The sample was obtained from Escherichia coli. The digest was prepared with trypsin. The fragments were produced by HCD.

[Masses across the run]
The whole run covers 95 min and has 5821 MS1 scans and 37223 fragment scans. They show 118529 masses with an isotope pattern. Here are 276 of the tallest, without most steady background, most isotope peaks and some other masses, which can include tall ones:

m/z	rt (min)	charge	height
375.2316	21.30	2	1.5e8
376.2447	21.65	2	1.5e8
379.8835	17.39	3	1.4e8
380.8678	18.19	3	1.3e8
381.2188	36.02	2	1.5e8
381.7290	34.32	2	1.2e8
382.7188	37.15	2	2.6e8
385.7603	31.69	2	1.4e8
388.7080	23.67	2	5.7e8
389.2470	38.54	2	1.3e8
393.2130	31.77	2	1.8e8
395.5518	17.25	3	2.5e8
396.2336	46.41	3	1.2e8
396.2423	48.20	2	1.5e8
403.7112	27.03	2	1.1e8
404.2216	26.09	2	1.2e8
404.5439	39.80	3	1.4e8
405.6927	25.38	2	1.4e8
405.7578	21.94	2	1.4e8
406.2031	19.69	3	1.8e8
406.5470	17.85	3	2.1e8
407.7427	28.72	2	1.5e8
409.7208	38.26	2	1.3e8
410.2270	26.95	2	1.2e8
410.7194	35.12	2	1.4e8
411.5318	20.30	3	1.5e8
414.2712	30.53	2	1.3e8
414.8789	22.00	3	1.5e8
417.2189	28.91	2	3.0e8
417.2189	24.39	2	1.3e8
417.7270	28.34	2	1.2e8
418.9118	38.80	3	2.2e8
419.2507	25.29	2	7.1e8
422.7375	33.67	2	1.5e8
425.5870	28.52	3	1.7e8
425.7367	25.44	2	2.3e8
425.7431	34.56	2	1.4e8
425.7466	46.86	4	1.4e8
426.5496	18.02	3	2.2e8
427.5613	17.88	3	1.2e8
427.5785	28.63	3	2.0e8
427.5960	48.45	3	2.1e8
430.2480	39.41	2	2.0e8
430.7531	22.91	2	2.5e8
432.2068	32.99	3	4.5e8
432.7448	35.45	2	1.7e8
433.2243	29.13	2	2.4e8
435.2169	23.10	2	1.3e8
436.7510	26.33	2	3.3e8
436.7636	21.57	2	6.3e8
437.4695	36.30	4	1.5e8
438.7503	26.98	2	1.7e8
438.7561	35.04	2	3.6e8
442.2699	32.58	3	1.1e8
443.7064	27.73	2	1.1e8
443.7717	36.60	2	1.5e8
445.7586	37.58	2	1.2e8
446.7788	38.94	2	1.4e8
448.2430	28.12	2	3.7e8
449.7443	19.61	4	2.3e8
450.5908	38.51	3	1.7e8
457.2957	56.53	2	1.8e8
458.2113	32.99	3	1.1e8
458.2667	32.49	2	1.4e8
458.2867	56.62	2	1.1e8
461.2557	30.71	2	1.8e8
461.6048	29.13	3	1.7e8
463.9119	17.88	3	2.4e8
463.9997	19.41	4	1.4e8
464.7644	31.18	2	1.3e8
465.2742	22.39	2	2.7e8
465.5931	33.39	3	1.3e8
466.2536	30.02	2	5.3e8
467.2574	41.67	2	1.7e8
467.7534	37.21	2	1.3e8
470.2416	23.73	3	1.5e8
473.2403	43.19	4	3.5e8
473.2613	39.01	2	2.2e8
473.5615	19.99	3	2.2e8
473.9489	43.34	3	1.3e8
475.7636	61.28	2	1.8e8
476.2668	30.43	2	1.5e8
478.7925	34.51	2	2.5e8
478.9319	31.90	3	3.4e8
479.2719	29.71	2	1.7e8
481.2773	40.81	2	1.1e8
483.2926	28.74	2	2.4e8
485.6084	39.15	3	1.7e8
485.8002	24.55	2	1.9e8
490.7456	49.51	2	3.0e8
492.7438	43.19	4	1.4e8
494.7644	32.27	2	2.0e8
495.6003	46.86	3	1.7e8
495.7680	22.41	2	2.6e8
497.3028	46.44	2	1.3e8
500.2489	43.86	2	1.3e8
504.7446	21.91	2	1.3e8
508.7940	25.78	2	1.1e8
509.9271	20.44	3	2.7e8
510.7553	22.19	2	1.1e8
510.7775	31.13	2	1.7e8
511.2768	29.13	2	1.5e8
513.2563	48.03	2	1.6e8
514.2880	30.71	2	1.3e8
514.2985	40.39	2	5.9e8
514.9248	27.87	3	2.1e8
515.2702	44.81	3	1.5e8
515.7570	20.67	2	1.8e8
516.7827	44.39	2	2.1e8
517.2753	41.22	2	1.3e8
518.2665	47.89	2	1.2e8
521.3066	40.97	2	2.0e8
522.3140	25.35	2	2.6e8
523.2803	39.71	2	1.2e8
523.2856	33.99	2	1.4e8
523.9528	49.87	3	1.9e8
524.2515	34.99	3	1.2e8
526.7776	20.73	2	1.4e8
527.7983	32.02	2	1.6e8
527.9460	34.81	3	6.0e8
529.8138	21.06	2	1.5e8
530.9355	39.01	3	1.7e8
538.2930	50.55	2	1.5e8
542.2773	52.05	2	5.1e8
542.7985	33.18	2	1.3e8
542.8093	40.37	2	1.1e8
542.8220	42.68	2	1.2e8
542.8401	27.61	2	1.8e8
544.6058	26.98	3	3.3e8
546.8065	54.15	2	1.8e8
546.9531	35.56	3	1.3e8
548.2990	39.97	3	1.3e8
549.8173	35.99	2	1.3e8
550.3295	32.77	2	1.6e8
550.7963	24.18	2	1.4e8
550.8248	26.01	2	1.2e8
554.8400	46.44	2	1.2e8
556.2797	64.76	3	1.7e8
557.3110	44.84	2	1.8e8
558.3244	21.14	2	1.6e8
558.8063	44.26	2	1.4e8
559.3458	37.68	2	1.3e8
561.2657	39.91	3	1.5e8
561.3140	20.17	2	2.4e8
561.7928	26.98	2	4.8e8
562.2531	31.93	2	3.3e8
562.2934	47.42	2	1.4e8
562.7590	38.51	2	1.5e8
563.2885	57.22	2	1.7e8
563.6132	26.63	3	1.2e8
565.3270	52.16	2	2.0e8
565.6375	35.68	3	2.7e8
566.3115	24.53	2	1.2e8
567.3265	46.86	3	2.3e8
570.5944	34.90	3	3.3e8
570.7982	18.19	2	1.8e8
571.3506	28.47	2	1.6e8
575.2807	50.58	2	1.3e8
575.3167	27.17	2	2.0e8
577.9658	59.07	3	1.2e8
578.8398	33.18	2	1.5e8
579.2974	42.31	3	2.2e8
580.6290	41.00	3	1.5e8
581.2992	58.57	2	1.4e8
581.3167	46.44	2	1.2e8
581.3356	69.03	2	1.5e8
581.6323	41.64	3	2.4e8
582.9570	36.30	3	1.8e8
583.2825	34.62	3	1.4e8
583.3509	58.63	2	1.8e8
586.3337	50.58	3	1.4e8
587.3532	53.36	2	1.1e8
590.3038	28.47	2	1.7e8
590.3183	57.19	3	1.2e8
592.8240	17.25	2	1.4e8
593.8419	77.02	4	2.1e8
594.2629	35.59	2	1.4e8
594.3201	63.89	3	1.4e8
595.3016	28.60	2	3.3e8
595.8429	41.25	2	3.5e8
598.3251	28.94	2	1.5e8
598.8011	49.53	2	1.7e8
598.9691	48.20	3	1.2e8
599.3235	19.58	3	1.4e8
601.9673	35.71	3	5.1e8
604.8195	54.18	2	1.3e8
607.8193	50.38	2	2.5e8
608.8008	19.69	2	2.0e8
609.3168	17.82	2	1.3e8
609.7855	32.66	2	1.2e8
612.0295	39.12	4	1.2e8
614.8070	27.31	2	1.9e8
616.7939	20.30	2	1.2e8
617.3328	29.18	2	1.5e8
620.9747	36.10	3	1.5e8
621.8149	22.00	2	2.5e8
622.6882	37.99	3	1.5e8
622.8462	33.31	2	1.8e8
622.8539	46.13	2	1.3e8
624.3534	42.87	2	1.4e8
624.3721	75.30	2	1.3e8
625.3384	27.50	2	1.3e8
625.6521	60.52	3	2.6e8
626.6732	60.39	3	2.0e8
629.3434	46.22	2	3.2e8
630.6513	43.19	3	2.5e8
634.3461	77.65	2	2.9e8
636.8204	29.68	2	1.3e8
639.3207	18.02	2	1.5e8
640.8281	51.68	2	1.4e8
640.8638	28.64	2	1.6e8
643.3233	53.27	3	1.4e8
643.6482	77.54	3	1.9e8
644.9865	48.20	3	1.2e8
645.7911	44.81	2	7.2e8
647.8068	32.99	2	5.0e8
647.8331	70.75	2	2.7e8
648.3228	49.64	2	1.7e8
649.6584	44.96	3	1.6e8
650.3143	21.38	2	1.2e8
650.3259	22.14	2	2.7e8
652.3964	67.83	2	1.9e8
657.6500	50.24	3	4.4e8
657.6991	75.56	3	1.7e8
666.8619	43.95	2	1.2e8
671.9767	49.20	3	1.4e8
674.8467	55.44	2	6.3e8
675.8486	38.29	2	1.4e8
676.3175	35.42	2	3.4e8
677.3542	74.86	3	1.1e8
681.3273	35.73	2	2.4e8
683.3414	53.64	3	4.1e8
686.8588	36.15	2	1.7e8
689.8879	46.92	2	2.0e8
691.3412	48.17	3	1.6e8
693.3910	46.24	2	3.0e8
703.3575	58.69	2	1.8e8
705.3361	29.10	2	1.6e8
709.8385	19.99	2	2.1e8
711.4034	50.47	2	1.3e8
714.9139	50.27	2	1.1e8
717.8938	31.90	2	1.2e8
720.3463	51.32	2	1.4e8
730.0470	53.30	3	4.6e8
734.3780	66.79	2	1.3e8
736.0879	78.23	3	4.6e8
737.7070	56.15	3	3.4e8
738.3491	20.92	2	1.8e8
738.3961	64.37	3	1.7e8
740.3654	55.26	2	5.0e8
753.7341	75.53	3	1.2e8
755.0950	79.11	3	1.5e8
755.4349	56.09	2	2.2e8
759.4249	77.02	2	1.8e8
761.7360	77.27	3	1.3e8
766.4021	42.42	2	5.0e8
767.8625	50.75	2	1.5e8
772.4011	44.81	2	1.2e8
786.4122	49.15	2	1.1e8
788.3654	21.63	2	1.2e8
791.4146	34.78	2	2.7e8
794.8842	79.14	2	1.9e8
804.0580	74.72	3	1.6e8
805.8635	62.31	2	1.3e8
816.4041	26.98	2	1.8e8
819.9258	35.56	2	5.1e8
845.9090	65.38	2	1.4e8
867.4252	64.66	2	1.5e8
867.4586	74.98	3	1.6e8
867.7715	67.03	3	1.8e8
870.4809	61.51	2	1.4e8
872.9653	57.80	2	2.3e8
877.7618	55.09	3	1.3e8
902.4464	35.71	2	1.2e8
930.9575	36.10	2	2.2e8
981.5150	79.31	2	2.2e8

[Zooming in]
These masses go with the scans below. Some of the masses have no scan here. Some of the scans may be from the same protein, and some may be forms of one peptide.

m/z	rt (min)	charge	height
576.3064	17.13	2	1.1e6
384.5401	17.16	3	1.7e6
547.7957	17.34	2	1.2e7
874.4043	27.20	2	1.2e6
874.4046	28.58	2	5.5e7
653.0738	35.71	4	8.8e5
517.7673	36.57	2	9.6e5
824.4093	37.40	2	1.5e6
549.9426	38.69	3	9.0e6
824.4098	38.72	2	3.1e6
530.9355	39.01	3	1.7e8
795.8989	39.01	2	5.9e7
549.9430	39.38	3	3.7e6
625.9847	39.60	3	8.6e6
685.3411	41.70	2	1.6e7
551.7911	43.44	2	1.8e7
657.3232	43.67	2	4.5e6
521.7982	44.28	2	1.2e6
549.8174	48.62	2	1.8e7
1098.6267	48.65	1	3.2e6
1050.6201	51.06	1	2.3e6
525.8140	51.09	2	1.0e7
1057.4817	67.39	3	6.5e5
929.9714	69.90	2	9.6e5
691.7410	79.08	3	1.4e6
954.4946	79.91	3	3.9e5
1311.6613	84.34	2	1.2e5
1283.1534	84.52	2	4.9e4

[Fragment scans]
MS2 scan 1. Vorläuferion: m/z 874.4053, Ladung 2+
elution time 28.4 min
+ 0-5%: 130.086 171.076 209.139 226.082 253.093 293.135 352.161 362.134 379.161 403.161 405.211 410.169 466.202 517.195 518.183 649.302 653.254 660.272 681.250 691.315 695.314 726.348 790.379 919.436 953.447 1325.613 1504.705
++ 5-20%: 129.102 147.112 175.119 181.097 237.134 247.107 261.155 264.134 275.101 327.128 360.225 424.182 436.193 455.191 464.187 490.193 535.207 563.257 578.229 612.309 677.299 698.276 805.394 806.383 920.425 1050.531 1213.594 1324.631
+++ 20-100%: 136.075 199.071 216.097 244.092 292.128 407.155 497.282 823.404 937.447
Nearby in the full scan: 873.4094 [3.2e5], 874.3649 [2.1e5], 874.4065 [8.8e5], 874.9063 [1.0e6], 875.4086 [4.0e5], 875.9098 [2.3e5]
ID: [Carbamidomethyl]-GEYQYLNPNDHVNK, moderate, 70%
From: Aspartate ammonia-lyase (aspA, Q8XDS0), if the peptide is right
Ions assigned: 129.102 y(1)-H2O, 130.086 y(1)-NH3, 136.075 Y immonium, 147.112 y(1), 209.139 HV-CO internal, 216.097 a(2), 226.082 b(2)-H2O, 237.134 HV internal, 244.092 b(2), 253.093 DH internal, 261.155 y(2), 264.134 YQ-CO internal, 292.128 YQ internal, 327.128 PND internal, 352.161 DHV internal, 360.225 y(3), 379.161 a(3), 405.211 QYL internal, 407.155 b(3), 455.191 YQY internal, 464.187 PNDH internal, 466.202 NDHV internal, 497.282 y(4), 518.183 b(4)-NH3, 563.257 PNDHV internal, 612.309 y(5), 677.299 PNDHVN internal, 681.250 b(5)-NH3, 698.276 b(5), 726.348 y(6), 805.394 y(7)-H2O, 806.383 y(7)-NH3, 823.404 y(7), 919.436 y(8)-H2O, 920.425 y(8)-NH3, 937.447 y(8), 1050.531 y(9), 1213.594 y(10), 1324.631 y(11)-NH3, 1504.705 y(12)

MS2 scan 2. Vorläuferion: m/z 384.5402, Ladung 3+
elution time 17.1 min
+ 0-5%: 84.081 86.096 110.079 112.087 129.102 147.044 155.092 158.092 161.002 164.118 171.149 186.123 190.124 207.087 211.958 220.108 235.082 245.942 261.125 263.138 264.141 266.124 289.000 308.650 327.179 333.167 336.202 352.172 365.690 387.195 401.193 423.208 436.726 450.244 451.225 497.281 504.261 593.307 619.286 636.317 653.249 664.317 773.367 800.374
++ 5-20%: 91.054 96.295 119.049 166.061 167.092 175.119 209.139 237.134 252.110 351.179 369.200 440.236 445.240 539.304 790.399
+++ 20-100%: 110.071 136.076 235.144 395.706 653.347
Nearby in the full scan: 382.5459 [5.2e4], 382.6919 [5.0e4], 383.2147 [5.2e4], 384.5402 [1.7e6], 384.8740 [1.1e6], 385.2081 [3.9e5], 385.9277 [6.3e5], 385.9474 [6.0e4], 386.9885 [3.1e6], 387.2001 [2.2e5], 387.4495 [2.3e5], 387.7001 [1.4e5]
ID: YVVHNVAH[Carbamidomethyl]R, high, 90%
From: Glutamine synthetase (glnA, P0A9C7)
Ions assigned: 110.071 H immonium, 112.087 R-NH3 immonium, 136.076 Y immonium, 158.092 y(1)-NH3, 175.119 y(1), 209.139 VH-CO internal, 235.144 a(2), 237.134 VH internal, 252.110 HN internal, 263.138 b(2), 264.141 y(6)³⁺, 266.124 AH[Carbamidomethyl] internal, 327.179 y(5)²⁺, 336.202 VVH internal, 351.179 VHN internal, 352.172 y(2)-NH3, 369.200 y(2), 387.195 y(6)-NH3²⁺, 395.706 y(6)²⁺, 423.208 y(3)-NH3, 436.726 y(7)-NH3²⁺, 440.236 y(3), 445.240 y(7)²⁺, 450.244 VVHN internal, 539.304 y(4), 636.317 y(5)-NH3, 653.347 y(5), 790.399 y(6)

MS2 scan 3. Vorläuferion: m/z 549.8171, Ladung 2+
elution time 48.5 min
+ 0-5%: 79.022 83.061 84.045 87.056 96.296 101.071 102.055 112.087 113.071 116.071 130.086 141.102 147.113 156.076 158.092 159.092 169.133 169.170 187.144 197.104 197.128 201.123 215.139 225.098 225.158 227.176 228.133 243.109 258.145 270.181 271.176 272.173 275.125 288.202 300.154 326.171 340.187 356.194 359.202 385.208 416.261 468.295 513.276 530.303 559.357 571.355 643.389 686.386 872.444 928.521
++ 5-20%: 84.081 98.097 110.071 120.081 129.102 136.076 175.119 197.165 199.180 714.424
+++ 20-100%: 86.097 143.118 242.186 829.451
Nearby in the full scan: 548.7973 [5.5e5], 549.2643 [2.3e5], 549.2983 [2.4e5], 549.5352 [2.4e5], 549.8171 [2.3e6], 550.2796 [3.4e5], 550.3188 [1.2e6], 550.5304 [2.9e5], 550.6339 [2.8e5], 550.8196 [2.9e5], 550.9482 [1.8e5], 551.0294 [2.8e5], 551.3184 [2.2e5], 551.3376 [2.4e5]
ID: [Carbamidomethyl]-LVDAINQLR, high, 90%
From: Aspartate ammonia-lyase (aspA, Q8XDS0)
Ions assigned: 84.045 Q-NH3 immonium, 86.097 L/I immonium, 87.056 N immonium, 101.071 Q immonium, 112.087 R-NH3 immonium, 143.118 a(1), 158.092 y(1)-NH3, 175.119 y(1), 228.133 IN internal, 242.186 a(2), 243.109 NQ internal, 270.181 b(2), 271.176 y(2)-NH3, 288.202 y(2), 300.154 DAI internal, 356.194 INQ internal, 385.208 b(3), 416.261 y(3), 513.276 y(4)-NH3, 530.303 y(4), 643.389 y(5), 714.424 y(6), 829.451 y(7), 928.521 y(8)

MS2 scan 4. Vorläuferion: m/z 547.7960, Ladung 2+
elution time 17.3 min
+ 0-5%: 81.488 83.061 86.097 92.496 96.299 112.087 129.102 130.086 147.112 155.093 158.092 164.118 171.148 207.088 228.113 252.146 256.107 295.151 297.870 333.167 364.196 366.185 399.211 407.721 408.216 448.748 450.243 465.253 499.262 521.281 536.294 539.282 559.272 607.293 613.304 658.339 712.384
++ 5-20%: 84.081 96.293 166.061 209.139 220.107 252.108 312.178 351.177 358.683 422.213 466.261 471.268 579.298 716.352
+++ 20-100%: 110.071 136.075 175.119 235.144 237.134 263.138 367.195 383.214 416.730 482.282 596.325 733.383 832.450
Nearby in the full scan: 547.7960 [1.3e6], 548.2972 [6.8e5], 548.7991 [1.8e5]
Against scan 2, the neutral mass is about 57.02 Da lighter. Recurring here: scan 2's b(2) and y(1). Shifted by that mass: scan 2's y(2) to 312.178, y(3) to 383.214, y(4) to 482.282, y(5) to 596.325, y(6) to 733.383.
ID: YVVHNVAHR, very high, 99%
From: Glutamine synthetase (glnA, P0A9C7)
Ions assigned: 110.071 H immonium, 112.087 R-NH3 immonium, 136.075 Y immonium, 158.092 y(1)-NH3, 175.119 y(1), 209.139 VH-CO internal, 235.144 a(2), 237.134 VH internal, 252.108 HN internal, 263.138 b(2), 295.151 y(2)-NH3, 312.178 y(2), 351.177 VHN internal, 358.683 y(6)-NH3²⁺, 366.185 y(3)-NH3, 367.195 y(6)²⁺, 383.214 y(3), 408.216 y(7)-NH3²⁺, 416.730 y(7)²⁺, 422.213 HNVA internal, 450.243 VVHN internal, 465.253 y(4)-NH3, 466.261 y(8)²⁺, 471.268 a(4), 482.282 y(4), 499.262 b(4), 539.282 prec-NH3²⁺, 579.298 y(5)-NH3, 596.325 y(5), 613.304 b(5), 716.352 y(6)-NH3, 733.383 y(6), 832.450 y(7)

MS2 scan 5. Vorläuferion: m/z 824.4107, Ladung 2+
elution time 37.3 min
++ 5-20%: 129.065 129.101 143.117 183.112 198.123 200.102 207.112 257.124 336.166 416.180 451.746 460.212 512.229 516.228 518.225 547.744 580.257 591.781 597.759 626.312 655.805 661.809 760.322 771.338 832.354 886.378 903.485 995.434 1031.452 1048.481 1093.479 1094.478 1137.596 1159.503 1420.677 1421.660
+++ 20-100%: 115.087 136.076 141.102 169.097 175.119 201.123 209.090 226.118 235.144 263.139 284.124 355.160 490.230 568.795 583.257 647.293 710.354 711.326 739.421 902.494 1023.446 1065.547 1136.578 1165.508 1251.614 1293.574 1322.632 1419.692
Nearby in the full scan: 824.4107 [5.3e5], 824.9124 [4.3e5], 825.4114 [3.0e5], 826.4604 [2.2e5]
ID: EVPADAYYGVH[Carbamidomethyl]TLR, moderate, 70%
From: Aspartate ammonia-lyase (aspA, Q8XDS0), if the peptide is right
Ions assigned: 136.076 Y immonium, 175.119 y(1), 201.123 a(2), 284.124 PAD internal, 355.160 PADA internal, 451.746 y(7)²⁺, 512.229 b(5), 518.225 PADAY internal, 568.795 y(9)²⁺, 626.312 y(10)²⁺, 710.354 y(12)²⁺, 739.421 y(6), 902.494 y(7), 1065.547 y(8), 1136.578 y(9), 1251.614 y(10), 1322.632 y(11), 1419.692 y(12)

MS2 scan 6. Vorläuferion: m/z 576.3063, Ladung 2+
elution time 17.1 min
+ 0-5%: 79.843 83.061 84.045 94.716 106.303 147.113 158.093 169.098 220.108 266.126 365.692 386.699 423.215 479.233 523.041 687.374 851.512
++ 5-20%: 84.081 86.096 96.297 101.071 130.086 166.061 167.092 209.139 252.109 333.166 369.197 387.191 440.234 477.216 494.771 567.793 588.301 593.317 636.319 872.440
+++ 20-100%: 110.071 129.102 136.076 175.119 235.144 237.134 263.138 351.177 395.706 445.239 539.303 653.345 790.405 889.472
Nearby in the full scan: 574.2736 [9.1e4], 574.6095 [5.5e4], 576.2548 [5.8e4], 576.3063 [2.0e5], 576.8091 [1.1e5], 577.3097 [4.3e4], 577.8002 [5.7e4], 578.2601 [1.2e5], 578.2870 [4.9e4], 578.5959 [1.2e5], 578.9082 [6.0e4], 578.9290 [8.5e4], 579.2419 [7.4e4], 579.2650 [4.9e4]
The same neutral mass as scan 2, in a different charge state and at about the same time. The peaks in common include that scan's y(1), y(2), y(3), y(4), y(5), y(6), y(6)²⁺ and y(7)²⁺.
ID: YVVHNVAH[Carbamidomethyl]R, high, 90%
From: Glutamine synthetase (glnA, P0A9C7)
Ions assigned: 110.071 H immonium, 136.076 Y immonium, 158.093 y(1)-NH3, 175.119 y(1), 209.139 VH-CO internal, 235.144 a(2), 237.134 VH internal, 252.109 HN internal, 263.138 b(2), 266.126 AH[Carbamidomethyl] internal, 351.177 VHN internal, 369.197 y(2), 387.191 y(6)-NH3²⁺, 395.706 y(6)²⁺, 440.234 y(3), 445.239 y(7)²⁺, 479.233 NVAH[Carbamidomethyl] internal, 494.771 y(8)²⁺, 539.303 y(4), 567.793 prec-NH3²⁺, 636.319 y(5)-NH3, 653.345 y(5), 790.405 y(6), 872.440 y(7)-NH3, 889.472 y(7)

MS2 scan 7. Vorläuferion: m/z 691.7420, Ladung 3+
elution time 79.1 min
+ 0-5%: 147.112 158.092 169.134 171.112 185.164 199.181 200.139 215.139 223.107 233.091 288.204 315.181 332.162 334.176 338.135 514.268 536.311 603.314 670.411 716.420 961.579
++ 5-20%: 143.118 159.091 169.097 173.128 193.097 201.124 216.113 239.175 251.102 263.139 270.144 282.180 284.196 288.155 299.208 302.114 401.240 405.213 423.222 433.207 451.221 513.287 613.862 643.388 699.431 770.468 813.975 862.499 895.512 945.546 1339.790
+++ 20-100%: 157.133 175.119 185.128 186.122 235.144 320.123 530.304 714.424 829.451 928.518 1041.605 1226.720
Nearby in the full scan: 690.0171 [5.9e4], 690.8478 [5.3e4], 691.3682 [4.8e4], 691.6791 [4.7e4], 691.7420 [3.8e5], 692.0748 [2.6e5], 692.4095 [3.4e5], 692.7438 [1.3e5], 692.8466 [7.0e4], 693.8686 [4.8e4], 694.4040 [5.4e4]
Relative to scan 3, the neutral mass is about 974.58 Da heavier. Recurring here: that scan's y(1), y(2), y(4), y(5), y(6), y(7) and y(8).
ID: IAVYSSLIK[Carbamidomethyl]LVDAINQLR, high, 90%
From: Aspartate ammonia-lyase (aspA, Q8XDS0)
Ions assigned: 143.118 AV-CO internal, 157.133 a(2), 158.092 y(1)-NH3, 171.112 AV internal, 173.128 SL-CO internal, 175.119 y(1), 185.128 b(2), 201.124 SL internal, 223.107 YS-CO internal, 233.091 YS-H2O internal, 235.144 VY-CO internal, 251.102 YS internal, 263.139 VY internal, 270.144 SSL-H2O internal, 284.196 b(3), 288.155 SSL internal, 288.204 y(2), 299.208 IK[Carbamidomethyl] internal, 320.123 YSS-H2O internal, 334.176 AVY internal, 338.135 YSS internal, 401.240 SSLI internal, 451.221 YSSL internal, 530.304 y(4), 603.314 b(6)-H2O, 613.862 y(10)²⁺, 643.388 y(5), 670.411 y(11)²⁺, 714.424 y(6), 770.468 y(13)²⁺, 813.975 y(14)²⁺, 829.451 y(7), 895.512 y(15)²⁺, 928.518 y(8), 1041.605 y(9), 1226.720 y(10), 1339.790 y(11)

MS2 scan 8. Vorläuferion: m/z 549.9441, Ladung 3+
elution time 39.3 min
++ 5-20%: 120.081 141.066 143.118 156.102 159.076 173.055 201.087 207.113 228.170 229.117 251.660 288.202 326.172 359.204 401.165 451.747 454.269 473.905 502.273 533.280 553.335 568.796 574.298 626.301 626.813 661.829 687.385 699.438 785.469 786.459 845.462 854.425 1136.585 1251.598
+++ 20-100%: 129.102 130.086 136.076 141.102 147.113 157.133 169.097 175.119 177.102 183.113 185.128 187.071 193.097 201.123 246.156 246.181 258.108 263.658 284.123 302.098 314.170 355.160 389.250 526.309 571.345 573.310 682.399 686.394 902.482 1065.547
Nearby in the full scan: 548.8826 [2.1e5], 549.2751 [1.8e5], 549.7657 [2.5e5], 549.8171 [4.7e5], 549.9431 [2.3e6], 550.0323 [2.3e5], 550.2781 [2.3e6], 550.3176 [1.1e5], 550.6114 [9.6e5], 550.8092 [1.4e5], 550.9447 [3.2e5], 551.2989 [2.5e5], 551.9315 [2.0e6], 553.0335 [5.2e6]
ID: no confident match

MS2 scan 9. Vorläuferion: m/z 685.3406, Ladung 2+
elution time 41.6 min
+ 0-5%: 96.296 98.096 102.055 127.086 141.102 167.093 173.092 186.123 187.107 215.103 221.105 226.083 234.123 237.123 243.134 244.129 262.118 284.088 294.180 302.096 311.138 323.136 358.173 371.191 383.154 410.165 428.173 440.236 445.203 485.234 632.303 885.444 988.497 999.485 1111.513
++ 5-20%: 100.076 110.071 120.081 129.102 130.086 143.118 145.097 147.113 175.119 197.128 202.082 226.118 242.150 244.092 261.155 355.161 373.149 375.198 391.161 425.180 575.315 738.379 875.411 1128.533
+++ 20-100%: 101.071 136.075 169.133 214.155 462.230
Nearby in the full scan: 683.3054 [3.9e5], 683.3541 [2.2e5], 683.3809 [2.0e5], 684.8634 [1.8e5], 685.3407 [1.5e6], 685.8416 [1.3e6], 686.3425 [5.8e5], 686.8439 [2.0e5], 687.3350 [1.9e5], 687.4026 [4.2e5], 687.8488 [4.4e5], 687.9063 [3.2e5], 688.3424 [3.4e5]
ID: [Carbamidomethyl]-AIENFYISNNK, moderate, 75%
From: Aspartate ammonia-lyase (aspA, Q8XDS0), if the peptide is right
Ions assigned: 101.071 a(1), 102.055 E immonium, 120.081 F immonium, 129.102 y(1)-H2O, 130.086 y(1)-NH3, 136.075 Y immonium, 147.113 y(1), 202.082 SN internal, 214.155 a(2), 226.083 EN-H2O internal, 234.123 NF-CO internal, 242.150 b(2), 243.134 IE internal, 244.092 EN internal, 244.129 y(2)-NH3, 261.155 y(2), 262.118 NF internal, 311.138 FY internal, 358.173 y(3)-NH3, 371.191 b(3), 373.149 ENF-H2O internal, 375.198 y(3), 391.161 ENF internal, 425.180 NFY internal, 445.203 y(4)-NH3, 462.230 y(4), 485.234 b(4), 575.315 y(5), 632.303 b(5), 738.379 y(6), 885.444 y(7), 999.485 y(8), 1111.513 y(9)-NH3, 1128.533 y(9)

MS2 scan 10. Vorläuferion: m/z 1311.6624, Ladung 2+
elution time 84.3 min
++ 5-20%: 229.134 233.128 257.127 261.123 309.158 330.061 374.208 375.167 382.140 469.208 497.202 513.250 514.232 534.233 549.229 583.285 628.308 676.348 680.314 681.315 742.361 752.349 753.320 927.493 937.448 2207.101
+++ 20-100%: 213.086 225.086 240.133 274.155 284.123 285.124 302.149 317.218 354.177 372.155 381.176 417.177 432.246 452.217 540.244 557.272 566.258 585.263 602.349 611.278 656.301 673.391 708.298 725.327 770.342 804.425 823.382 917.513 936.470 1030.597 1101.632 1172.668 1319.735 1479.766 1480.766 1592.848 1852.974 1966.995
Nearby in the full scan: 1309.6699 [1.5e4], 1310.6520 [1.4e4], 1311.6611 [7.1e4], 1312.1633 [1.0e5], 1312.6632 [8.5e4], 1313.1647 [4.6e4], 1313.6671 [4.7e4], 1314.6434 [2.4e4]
ID: [Carbamidomethyl]-FPDPAANPYLC[Carbamidomethyl]FAALLMAGLDGIK, moderate, 75%
From: Glutamine synthetase (glnA, P0A9C7), if the peptide is right
Ions assigned: 213.086 PD internal, 233.128 PY-CO internal, 240.133 PAA internal, 261.123 PY internal, 274.155 a(2), 284.123 DPA internal, 302.149 b(2), 317.218 y(3), 354.177 PAAN internal, 374.208 PYL internal, 375.167 NPY internal, 381.176 PDPA internal, 417.177 b(3), 432.246 y(4), 452.217 PDPAA internal, 514.232 b(4), 534.233 PYLC[Carbamidomethyl] internal, 557.272 a(5), 566.258 PDPAAN internal, 585.263 b(5), 602.349 y(6), 628.308 a(6), 656.301 b(6), 673.391 y(7), 753.320 b(7)-NH3, 770.342 b(7), 804.425 y(8), 917.513 y(9), 1030.597 y(10), 1101.632 y(11), 1172.668 y(12), 1319.735 y(13), 1479.766 y(14), 1480.766 y(14) isotope, 1592.848 y(15), 1852.974 y(17), 1966.995 y(18)

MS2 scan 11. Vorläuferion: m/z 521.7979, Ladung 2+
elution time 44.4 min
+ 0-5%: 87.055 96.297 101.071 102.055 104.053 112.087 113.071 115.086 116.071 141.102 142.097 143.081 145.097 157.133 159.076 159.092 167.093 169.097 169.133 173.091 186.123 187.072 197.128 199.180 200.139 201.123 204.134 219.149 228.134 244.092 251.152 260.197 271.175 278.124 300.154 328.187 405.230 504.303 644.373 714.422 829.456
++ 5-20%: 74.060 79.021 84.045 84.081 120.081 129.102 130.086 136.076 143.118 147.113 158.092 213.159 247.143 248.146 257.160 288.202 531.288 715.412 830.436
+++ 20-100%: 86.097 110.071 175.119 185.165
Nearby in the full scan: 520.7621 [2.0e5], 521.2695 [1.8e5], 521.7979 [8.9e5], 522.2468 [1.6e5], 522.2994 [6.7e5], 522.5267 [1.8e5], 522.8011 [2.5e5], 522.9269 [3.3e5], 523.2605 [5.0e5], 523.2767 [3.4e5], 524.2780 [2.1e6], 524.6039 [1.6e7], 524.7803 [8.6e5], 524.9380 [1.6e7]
ID: LVDAIN[Deamidated]QLR, moderate, 70%; or LVDAINQ[Deamidated]LR, very low, 25%
The site of the modification is ambiguous.
From: Aspartate ammonia-lyase (aspA, Q8XDS0)
Ions assigned (top candidate): 84.045 Q-NH3 immonium, 86.097 L/I immonium, 101.071 Q immonium, 112.087 R-NH3 immonium, 158.092 y(1)-NH3, 159.076 DA-CO internal, 175.119 y(1), 185.165 a(2), 187.072 DA internal, 213.159 b(2), 244.092 N[Deamidated]Q internal, 271.175 y(2)-NH3, 288.202 y(2), 300.154 DAI internal, 328.187 b(3), 531.288 y(4), 644.373 y(5), 715.412 y(6), 830.436 y(7)

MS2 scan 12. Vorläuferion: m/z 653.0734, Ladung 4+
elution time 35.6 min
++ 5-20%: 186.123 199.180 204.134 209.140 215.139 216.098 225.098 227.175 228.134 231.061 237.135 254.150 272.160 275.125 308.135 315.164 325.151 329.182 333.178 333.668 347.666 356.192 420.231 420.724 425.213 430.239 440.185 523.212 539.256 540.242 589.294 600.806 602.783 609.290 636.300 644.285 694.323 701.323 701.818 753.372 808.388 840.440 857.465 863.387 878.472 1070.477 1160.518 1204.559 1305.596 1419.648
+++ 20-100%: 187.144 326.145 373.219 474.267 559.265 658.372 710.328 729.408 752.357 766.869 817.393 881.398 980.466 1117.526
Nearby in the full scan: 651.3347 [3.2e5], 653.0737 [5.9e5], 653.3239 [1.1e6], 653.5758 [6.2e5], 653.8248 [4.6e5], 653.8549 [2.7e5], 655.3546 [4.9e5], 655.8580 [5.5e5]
ID: unidentified

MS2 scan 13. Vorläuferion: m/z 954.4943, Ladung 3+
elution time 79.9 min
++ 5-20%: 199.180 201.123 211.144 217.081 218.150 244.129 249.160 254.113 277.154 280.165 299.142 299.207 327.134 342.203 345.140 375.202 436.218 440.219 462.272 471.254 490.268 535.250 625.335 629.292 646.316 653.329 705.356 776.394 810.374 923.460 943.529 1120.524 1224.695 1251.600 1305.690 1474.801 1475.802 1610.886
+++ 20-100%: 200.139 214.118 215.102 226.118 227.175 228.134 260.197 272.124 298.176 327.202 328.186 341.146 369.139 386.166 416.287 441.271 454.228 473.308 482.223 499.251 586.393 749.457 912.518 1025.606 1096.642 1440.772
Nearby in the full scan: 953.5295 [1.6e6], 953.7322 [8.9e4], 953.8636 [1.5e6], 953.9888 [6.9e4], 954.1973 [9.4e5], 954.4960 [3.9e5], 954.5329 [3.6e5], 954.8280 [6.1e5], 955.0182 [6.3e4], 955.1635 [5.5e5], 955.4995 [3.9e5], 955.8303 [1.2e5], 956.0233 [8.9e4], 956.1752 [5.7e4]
ID: N[Deamidated]GVNLFAGDKYAGLSEQALYYIGGVIK, moderate, 80%
From: Glutamine synthetase (glnA, P0A9C7), if the peptide is right
Ions assigned: 200.139 NL-CO internal, 201.123 LS internal, 214.118 VN internal, 217.081 SE internal, 228.134 NL internal, 244.129 a(3), 249.160 LY-CO internal, 254.113 b(3)-H2O, 260.197 y(2), 272.124 b(3), 277.154 LY internal, 327.134 YY internal, 327.202 VNL internal, 345.140 SEQ internal, 369.139 b(4)-NH3, 375.202 NLF internal, 386.166 b(4), 416.287 y(4), 440.219 LYY internal, 471.254 a(5), 473.308 y(5), 482.223 b(5)-NH3, 499.251 b(5), 586.393 y(6), 629.292 b(6)-NH3, 646.316 b(6), 749.457 y(7), 912.518 y(8), 1025.606 y(9), 1096.642 y(10), 1224.695 y(11), 1251.600 b(12), 1440.772 y(13), 1610.886 y(15)

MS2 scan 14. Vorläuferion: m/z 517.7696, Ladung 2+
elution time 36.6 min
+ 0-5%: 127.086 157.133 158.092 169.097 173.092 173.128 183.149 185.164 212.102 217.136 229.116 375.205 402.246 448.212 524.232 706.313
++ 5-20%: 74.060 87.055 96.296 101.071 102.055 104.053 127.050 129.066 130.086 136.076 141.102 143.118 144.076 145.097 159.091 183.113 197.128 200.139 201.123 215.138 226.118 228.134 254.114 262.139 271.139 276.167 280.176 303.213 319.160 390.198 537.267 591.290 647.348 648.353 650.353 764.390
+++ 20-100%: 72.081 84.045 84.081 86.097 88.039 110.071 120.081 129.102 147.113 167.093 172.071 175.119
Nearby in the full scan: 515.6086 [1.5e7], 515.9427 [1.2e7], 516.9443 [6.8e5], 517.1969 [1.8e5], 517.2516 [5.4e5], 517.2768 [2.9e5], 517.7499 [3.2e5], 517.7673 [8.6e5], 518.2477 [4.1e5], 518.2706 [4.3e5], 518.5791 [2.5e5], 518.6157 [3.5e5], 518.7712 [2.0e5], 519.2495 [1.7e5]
ID: NGVNLFAGDK, very high, 99%
From: Glutamine synthetase (glnA, P0A9C7)
Ions assigned: 72.081 V immonium, 84.081 K-NH3 immonium, 86.097 L/I immonium, 87.055 a(1), 88.039 D immonium, 101.071 AG-CO internal, 120.081 F immonium, 129.066 AG internal, 129.102 y(1)-H2O, 130.086 y(1)-NH3, 144.076 a(2), 147.113 y(1), 172.071 b(2), 200.139 NL-CO internal, 228.134 NL internal, 254.114 b(3)-NH3, 262.139 y(2), 271.139 b(3), 319.160 y(3), 375.205 NLF internal, 390.198 y(4), 537.267 y(5), 650.353 y(6), 764.390 y(7)

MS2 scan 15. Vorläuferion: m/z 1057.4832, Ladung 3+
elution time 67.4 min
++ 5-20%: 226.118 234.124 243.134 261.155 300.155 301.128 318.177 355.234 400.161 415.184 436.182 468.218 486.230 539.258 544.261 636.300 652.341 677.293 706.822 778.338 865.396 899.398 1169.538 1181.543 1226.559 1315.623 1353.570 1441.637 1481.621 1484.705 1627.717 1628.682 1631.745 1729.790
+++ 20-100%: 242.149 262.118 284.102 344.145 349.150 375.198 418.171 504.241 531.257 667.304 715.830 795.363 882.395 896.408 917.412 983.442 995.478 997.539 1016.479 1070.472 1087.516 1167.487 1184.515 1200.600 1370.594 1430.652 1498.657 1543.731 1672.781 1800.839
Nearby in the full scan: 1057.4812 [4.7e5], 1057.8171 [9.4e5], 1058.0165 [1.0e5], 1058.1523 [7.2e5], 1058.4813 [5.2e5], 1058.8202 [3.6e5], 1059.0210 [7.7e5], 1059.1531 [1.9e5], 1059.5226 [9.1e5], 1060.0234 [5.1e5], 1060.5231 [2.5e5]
ID: [Carbamidomethyl]-FGSSISGSHVAIDDIEGAWNSSTQYEGGNK, very low, 30%
From: Glutamine synthetase (glnA, P0A9C7), if the peptide is right
Ions assigned: 234.124 a(2), 243.134 IE internal, 261.155 y(2), 262.118 b(2), 300.155 AID internal, 301.128 WN internal, 318.177 y(3), 344.145 IDD internal, 349.150 b(3), 375.198 y(4), 415.184 AIDD internal, 418.171 b(4)-H2O, 436.182 b(4), 486.230 y(5)-H2O, 504.241 y(5), 531.257 b(5)-H2O, 544.261 b(11)²⁺, 636.300 b(6), 667.304 y(6), 677.293 y(12)-NH3²⁺, 706.822 b(14)-H2O²⁺, 715.830 b(14)²⁺, 778.338 y(7)-NH3, 795.363 y(7), 865.396 b(17)²⁺, 896.408 y(8), 899.398 b(9)-H2O, 917.412 b(9), 983.442 y(9), 1016.479 b(10), 1070.472 y(10), 1087.516 b(11), 1167.487 y(11)-NH3, 1184.515 y(11), 1200.600 b(12), 1315.623 b(13), 1353.570 y(12)-NH3, 1370.594 y(12), 1430.652 b(14), 1441.637 y(13), 1481.621 y(14)-NH3, 1498.657 y(14), 1543.731 b(15), 1672.781 b(16), 1729.790 b(17), 1800.839 b(18)

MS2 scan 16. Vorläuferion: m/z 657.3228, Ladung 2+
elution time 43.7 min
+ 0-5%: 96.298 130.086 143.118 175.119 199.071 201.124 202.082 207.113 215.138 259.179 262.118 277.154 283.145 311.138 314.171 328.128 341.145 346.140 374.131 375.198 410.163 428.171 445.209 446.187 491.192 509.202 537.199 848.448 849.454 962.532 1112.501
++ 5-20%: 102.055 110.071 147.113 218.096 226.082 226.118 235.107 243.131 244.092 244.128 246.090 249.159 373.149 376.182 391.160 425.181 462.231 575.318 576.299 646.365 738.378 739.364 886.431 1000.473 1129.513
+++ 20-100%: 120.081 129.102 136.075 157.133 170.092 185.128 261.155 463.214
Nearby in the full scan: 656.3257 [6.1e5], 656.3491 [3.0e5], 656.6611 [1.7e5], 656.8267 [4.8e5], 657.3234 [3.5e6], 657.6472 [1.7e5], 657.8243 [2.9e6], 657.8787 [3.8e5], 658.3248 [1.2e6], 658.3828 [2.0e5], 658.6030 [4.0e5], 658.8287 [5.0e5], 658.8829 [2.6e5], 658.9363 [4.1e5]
ID: AIENFYISN[Deamidated]NK, high, 95%
From: Aspartate ammonia-lyase (aspA, Q8XDS0)
Ions assigned: 102.055 E immonium, 120.081 F immonium, 129.102 y(1)-H2O, 130.086 y(1)-NH3, 136.075 Y immonium, 147.113 y(1), 157.133 a(2), 185.128 b(2), 201.124 IS internal, 226.082 EN-H2O internal, 244.092 EN internal, 244.128 y(2)-NH3, 249.159 YI-CO internal, 261.155 y(2), 262.118 NF internal, 277.154 YI internal, 283.145 FY-CO internal, 311.138 FY internal, 314.171 b(3), 373.149 ENF-H2O internal, 376.182 y(3), 391.160 ENF internal, 425.181 NFY internal, 446.187 y(4)-NH3, 463.214 y(4), 576.299 y(5), 739.364 y(6), 886.431 y(7), 1000.473 y(8), 1129.513 y(9)

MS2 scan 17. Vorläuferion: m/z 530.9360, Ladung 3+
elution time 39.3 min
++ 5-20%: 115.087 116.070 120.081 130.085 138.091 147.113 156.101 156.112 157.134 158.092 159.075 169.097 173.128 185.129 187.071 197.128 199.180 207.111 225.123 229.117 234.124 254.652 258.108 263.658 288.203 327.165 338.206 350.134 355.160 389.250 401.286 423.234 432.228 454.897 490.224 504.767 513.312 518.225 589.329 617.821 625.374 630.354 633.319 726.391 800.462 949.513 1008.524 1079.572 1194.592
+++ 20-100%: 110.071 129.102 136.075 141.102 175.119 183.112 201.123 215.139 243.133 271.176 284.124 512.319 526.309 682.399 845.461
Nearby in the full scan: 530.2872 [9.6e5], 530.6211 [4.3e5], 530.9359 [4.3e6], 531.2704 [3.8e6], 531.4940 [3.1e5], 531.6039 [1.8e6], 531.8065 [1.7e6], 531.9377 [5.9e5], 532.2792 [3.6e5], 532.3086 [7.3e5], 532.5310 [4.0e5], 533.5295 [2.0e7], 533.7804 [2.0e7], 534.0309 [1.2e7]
ID: EVPADAYYGVHTLR, very high, 99%
From: Aspartate ammonia-lyase (aspA, Q8XDS0)
Ions assigned: 110.071 H immonium, 136.075 Y immonium, 141.102 PA-CO internal, 158.092 y(1)-NH3, 159.075 AD-CO internal, 169.097 PA internal, 175.119 y(1), 187.071 AD internal, 197.128 VP internal, 201.123 a(2), 215.139 TL internal, 229.117 b(2), 254.652 y(4)-H2O²⁺, 258.108 ADA internal, 263.658 y(4)²⁺, 271.176 y(2)-NH3, 284.124 PAD internal, 288.203 y(2), 350.134 DAY internal, 355.160 PADA internal, 389.250 y(3), 423.234 y(7)²⁺, 454.897 y(12)³⁺, 504.767 y(8)²⁺, 518.225 PADAY internal, 526.309 y(4), 625.374 y(5), 633.319 y(11)²⁺, 682.399 y(6), 845.461 y(7), 1008.524 y(8), 1079.572 y(9), 1194.592 y(10)

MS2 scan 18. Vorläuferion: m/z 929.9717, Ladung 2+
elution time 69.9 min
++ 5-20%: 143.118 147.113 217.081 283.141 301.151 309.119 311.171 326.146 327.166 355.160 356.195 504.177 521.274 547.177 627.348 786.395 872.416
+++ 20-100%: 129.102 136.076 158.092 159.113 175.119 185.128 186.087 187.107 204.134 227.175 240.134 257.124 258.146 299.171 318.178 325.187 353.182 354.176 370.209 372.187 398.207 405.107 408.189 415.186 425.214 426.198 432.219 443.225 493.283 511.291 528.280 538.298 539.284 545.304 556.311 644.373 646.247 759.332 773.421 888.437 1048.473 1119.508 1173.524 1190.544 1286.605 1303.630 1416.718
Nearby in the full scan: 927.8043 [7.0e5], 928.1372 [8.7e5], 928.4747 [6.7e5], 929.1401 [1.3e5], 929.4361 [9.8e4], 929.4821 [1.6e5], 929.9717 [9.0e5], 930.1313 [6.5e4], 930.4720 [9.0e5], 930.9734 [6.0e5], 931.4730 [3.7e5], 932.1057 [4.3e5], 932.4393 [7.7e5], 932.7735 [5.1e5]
ID: SVANAIIAAC[Carbamidomethyl]DEVLNNGK, very high, 99%
From: Aspartate ammonia-lyase (aspA, Q8XDS0)
Ions assigned: 129.102 y(1)-H2O, 147.113 y(1), 158.092 AN-CO internal, 159.113 a(2), 185.128 AI internal, 186.087 AN internal, 187.107 b(2), 204.134 y(2), 227.175 II internal, 240.134 b(3)-H2O, 257.124 ANA internal, 258.146 b(3), 299.171 NAI internal, 301.151 y(3)-NH3, 318.178 y(3), 354.176 b(4)-H2O, 355.160 b(4)-NH3, 356.195 VANA internal, 370.209 ANAI internal, 372.187 b(4), 405.107 C[Carbamidomethyl]DE internal, 425.214 b(5)-H2O, 426.198 b(5)-NH3, 432.219 y(4), 443.225 b(5), 504.177 C[Carbamidomethyl]DEV internal, 528.280 y(5)-NH3, 538.298 b(6)-H2O, 539.284 b(6)-NH3, 545.304 y(5), 556.311 b(6), 627.348 y(6)-NH3, 644.373 y(6), 773.421 y(7), 888.437 y(8), 1048.473 y(9), 1119.508 y(10), 1173.524 y(11)-NH3, 1190.544 y(11), 1286.605 y(12)-NH3, 1303.630 y(12), 1416.718 y(13)

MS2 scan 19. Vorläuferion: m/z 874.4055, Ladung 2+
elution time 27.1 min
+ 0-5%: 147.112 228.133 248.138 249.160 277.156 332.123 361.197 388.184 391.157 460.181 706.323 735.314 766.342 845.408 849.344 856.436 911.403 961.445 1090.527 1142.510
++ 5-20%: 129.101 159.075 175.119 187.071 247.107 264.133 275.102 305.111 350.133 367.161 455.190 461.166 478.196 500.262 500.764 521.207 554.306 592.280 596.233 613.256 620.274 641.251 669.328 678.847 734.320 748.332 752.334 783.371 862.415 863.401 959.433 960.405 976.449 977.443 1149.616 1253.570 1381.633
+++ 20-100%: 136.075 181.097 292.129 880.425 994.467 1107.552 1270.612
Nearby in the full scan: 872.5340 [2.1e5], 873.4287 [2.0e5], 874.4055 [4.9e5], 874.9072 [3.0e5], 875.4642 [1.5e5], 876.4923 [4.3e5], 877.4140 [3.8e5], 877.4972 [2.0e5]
ID: GEYQYLNPNDH[Carbamidomethyl]VNK, moderate, 70%
From: Aspartate ammonia-lyase (aspA, Q8XDS0), if the peptide is right
Ions assigned: 129.101 y(1)-H2O, 136.075 Y immonium, 147.112 y(1), 159.075 a(2), 187.071 b(2), 228.133 LN internal, 249.160 YL-CO internal, 264.133 YQ-CO internal, 277.156 YL internal, 292.129 YQ internal, 332.123 b(3)-H2O, 350.133 b(3), 455.190 YQY internal, 460.181 b(4)-H2O, 461.166 b(4)-NH3, 478.196 b(4), 521.207 PNDH[Carbamidomethyl] internal, 554.306 y(4), 613.256 a(5), 620.274 PNDH[Carbamidomethyl]V internal, 641.251 b(5), 669.328 y(5), 734.320 PNDH[Carbamidomethyl]VN internal, 735.314 b(12)-H2O²⁺, 766.342 y(6)-NH3, 783.371 y(6), 862.415 y(7)-H2O, 863.401 y(7)-NH3, 880.425 y(7), 976.449 y(8)-H2O, 977.443 y(8)-NH3, 994.467 y(8), 1090.527 y(9)-NH3, 1107.552 y(9), 1270.612 y(10), 1381.633 y(11)-NH3

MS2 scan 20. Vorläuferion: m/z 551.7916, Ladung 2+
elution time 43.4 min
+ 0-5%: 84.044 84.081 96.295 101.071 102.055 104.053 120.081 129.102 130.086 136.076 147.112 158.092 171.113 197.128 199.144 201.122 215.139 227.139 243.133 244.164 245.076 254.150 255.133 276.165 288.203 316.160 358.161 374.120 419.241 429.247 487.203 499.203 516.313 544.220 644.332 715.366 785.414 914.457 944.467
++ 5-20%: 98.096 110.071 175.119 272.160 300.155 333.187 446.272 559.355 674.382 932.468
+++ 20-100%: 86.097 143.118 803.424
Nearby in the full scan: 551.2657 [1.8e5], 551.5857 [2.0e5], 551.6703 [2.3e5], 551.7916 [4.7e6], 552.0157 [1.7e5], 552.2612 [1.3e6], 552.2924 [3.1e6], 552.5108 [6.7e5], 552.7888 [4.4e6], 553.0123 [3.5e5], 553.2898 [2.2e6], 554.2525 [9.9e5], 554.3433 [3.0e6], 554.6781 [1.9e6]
ID: [Carbamidomethyl]-IEEDLLGTR, high, 85%
From: Aspartate ammonia-lyase (aspA, Q8XDS0)
Ions assigned: 84.044 E-H2O immonium, 86.097 L/I immonium, 102.055 E immonium, 143.118 a(1), 158.092 y(1)-NH3, 171.113 b(1), 175.119 y(1), 245.076 ED internal, 272.160 a(2), 276.165 y(2), 300.155 b(2), 316.160 y(3)-NH3, 333.187 y(3), 358.161 EDL internal, 374.120 EED internal, 429.247 y(4)-NH3, 446.272 y(4), 487.203 EEDL internal, 544.220 b(4), 559.355 y(5), 674.382 y(6), 785.414 y(7)-H2O, 803.424 y(7), 914.457 y(8)-H2O, 932.468 y(8)

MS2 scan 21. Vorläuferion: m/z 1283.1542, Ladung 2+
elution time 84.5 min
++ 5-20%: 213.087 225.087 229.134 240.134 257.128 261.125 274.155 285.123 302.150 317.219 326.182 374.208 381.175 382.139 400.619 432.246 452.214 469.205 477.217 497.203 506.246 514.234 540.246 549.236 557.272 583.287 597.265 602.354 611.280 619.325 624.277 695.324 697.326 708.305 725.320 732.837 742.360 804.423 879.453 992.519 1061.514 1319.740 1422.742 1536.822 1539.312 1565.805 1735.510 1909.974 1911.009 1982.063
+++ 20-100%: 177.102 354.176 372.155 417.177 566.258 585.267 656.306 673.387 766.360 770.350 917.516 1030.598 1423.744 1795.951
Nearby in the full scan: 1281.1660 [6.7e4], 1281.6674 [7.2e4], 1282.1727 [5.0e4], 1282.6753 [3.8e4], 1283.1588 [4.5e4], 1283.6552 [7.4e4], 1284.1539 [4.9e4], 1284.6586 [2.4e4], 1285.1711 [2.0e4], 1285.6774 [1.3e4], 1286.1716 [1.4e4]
ID: FPDPAANPYLC[Carbamidomethyl]FAALLMAGLDGIK, high, 90%
From: Glutamine synthetase (glnA, P0A9C7)
Ions assigned: 317.219 y(3), 432.246 y(4), 602.354 y(6), 673.387 y(7), 804.423 y(8), 917.516 y(9), 1030.598 y(10), 1319.740 y(13)

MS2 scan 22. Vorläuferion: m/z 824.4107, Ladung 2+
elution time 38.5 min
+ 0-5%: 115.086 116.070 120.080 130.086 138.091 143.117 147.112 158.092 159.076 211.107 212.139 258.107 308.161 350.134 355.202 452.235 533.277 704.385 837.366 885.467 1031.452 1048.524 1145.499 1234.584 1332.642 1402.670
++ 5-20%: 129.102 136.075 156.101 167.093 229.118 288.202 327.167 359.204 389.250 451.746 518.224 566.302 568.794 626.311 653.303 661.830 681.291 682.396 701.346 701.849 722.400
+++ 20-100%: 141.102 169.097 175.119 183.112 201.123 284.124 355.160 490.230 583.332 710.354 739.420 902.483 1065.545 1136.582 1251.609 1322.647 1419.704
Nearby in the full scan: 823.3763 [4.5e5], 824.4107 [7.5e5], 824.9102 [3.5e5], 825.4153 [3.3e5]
Compared with scan 17, this peptide measures about 57.02 Da heavier. The peaks in common include that scan's b(2), y(1), y(2) and y(3). Shifted by that mass, divided by the ion's charge: scan 17's y(4) to 583.332, y(5) to 682.396, y(6) to 739.420, y(7) to 902.483, y(7)²⁺ to 451.746.
ID: EVPADAYYGVH[Carbamidomethyl]TLR, high, 90%
From: Aspartate ammonia-lyase (aspA, Q8XDS0)
Ions assigned: 136.075 Y immonium, 141.102 PA-CO internal, 158.092 y(1)-NH3, 169.097 PA internal, 175.119 y(1), 201.123 a(2), 211.107 b(2)-H2O, 229.118 b(2), 258.107 ADA internal, 284.124 PAD internal, 288.202 y(2), 308.161 b(3)-H2O, 350.134 DAY internal, 355.160 PADA internal, 389.250 y(3), 451.746 y(7)²⁺, 518.224 PADAY internal, 533.277 y(8)²⁺, 566.302 y(4)-NH3, 568.794 y(9)²⁺, 583.332 y(4), 626.311 y(10)²⁺, 661.830 y(11)²⁺, 681.291 PADAYY internal, 682.396 y(5), 701.346 y(12)-H2O²⁺, 701.849 y(12)-H2O²⁺ isotope, 710.354 y(12)²⁺, 722.400 y(6)-NH3, 739.420 y(6), 902.483 y(7), 1048.524 y(8)-NH3, 1065.545 y(8), 1136.582 y(9), 1234.584 y(10)-NH3, 1251.609 y(10), 1322.647 y(11), 1402.670 y(12)-NH3, 1419.704 y(12)

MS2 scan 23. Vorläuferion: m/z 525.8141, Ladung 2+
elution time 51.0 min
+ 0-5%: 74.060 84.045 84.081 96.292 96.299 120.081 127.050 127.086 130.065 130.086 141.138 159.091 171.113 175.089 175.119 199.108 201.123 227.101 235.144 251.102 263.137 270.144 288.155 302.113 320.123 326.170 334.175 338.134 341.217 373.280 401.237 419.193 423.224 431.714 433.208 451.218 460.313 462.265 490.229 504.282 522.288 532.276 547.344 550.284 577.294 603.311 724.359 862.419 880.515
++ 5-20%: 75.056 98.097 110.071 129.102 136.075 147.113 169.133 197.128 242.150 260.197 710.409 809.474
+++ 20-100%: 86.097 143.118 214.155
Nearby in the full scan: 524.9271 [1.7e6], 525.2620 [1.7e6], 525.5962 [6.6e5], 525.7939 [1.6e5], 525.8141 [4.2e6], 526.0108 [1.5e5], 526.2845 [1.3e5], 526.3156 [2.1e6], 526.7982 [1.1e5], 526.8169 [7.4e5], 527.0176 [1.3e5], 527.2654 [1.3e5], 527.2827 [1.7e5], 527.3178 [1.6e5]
ID: [Carbamidomethyl]-IAVYSSLIK, high, 85%
From: Aspartate ammonia-lyase (aspA, Q8XDS0)
Ions assigned: 84.081 K-NH3 immonium, 86.097 L/I immonium, 129.102 y(1)-H2O, 130.086 y(1)-NH3, 136.075 Y immonium, 143.118 a(1), 147.113 y(1), 171.113 b(1), 201.123 SL internal, 214.155 a(2), 235.144 VY-CO internal, 242.150 b(2), 251.102 YS internal, 260.197 y(2), 263.137 VY internal, 270.144 SSL-H2O internal, 288.155 SSL internal, 320.123 YSS-H2O internal, 334.175 AVY internal, 338.134 YSS internal, 341.217 b(3), 373.280 y(3), 401.237 SSLI internal, 451.218 YSSL internal, 460.313 y(4), 504.282 b(4), 547.344 y(5), 710.409 y(6), 809.474 y(7), 880.515 y(8)

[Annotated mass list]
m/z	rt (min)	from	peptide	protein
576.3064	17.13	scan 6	YVVHNVAH[Carbamidomethyl]R	glnA
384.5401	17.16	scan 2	YVVHNVAH[Carbamidomethyl]R	glnA
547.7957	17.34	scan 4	YVVHNVAHR	glnA
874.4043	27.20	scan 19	GEYQYLNPNDH[Carbamidomethyl]VNK (uncertain)	aspA, if the peptide is right
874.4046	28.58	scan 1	[Carbamidomethyl]-GEYQYLNPNDHVNK (uncertain)	aspA, if the peptide is right
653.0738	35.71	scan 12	unknown	-
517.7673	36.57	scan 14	NGVNLFAGDK	glnA
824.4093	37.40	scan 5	EVPADAYYGVH[Carbamidomethyl]TLR (uncertain)	aspA, if the peptide is right
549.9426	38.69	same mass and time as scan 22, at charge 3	EVPADAYYGVH[Carbamidomethyl]TLR	aspA
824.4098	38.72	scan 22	EVPADAYYGVH[Carbamidomethyl]TLR	aspA
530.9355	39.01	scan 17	EVPADAYYGVHTLR	aspA
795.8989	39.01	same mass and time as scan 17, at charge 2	EVPADAYYGVHTLR	aspA
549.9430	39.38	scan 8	unknown	-
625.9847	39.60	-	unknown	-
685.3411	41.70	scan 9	[Carbamidomethyl]-AIENFYISNNK (uncertain)	aspA, if the peptide is right
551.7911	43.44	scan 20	[Carbamidomethyl]-IEEDLLGTR	aspA
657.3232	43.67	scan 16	AIENFYISN[Deamidated]NK	aspA
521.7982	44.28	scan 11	LVDAIN[Deamidated]QLR (site uncertain)	aspA
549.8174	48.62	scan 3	[Carbamidomethyl]-LVDAINQLR	aspA
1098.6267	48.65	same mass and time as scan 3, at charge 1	[Carbamidomethyl]-LVDAINQLR	aspA
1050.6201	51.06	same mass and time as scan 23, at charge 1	[Carbamidomethyl]-IAVYSSLIK	aspA
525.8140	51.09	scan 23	[Carbamidomethyl]-IAVYSSLIK	aspA
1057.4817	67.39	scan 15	[Carbamidomethyl]-FGSSISGSHVAIDDIEGAWNSSTQYEGGNK (only a guess)	glnA, if the peptide is right
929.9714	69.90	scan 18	SVANAIIAAC[Carbamidomethyl]DEVLNNGK	aspA
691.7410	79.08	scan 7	IAVYSSLIK[Carbamidomethyl]LVDAINQLR	aspA
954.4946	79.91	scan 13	N[Deamidated]GVNLFAGDKYAGLSEQALYYIGGVIK (uncertain)	glnA, if the peptide is right
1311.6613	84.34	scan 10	[Carbamidomethyl]-FPDPAANPYLC[Carbamidomethyl]FAALLMAGLDGIK (uncertain)	glnA, if the peptide is right
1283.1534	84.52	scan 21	FPDPAANPYLC[Carbamidomethyl]FAALLMAGLDGIK	glnA

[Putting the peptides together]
- Scans 2, 4, 6, 14 and 21: 3 peptides of Glutamine synthetase (glnA, P0A9C7). These scans cover residues 241-249, 278-287 and 361-384 of its 469 residues. Scans 10, 13 and 15 may belong here too.
- Scans 3, 7, 11, 16, 17, 18, 20, 22 and 23: 7 peptides of Aspartate ammonia-lyase (aspA, Q8XDS0). These scans cover residues 7-40, 71-88 and 154-171 of its 478 residues. Scans 1, 5, 9 and 19 may belong here too.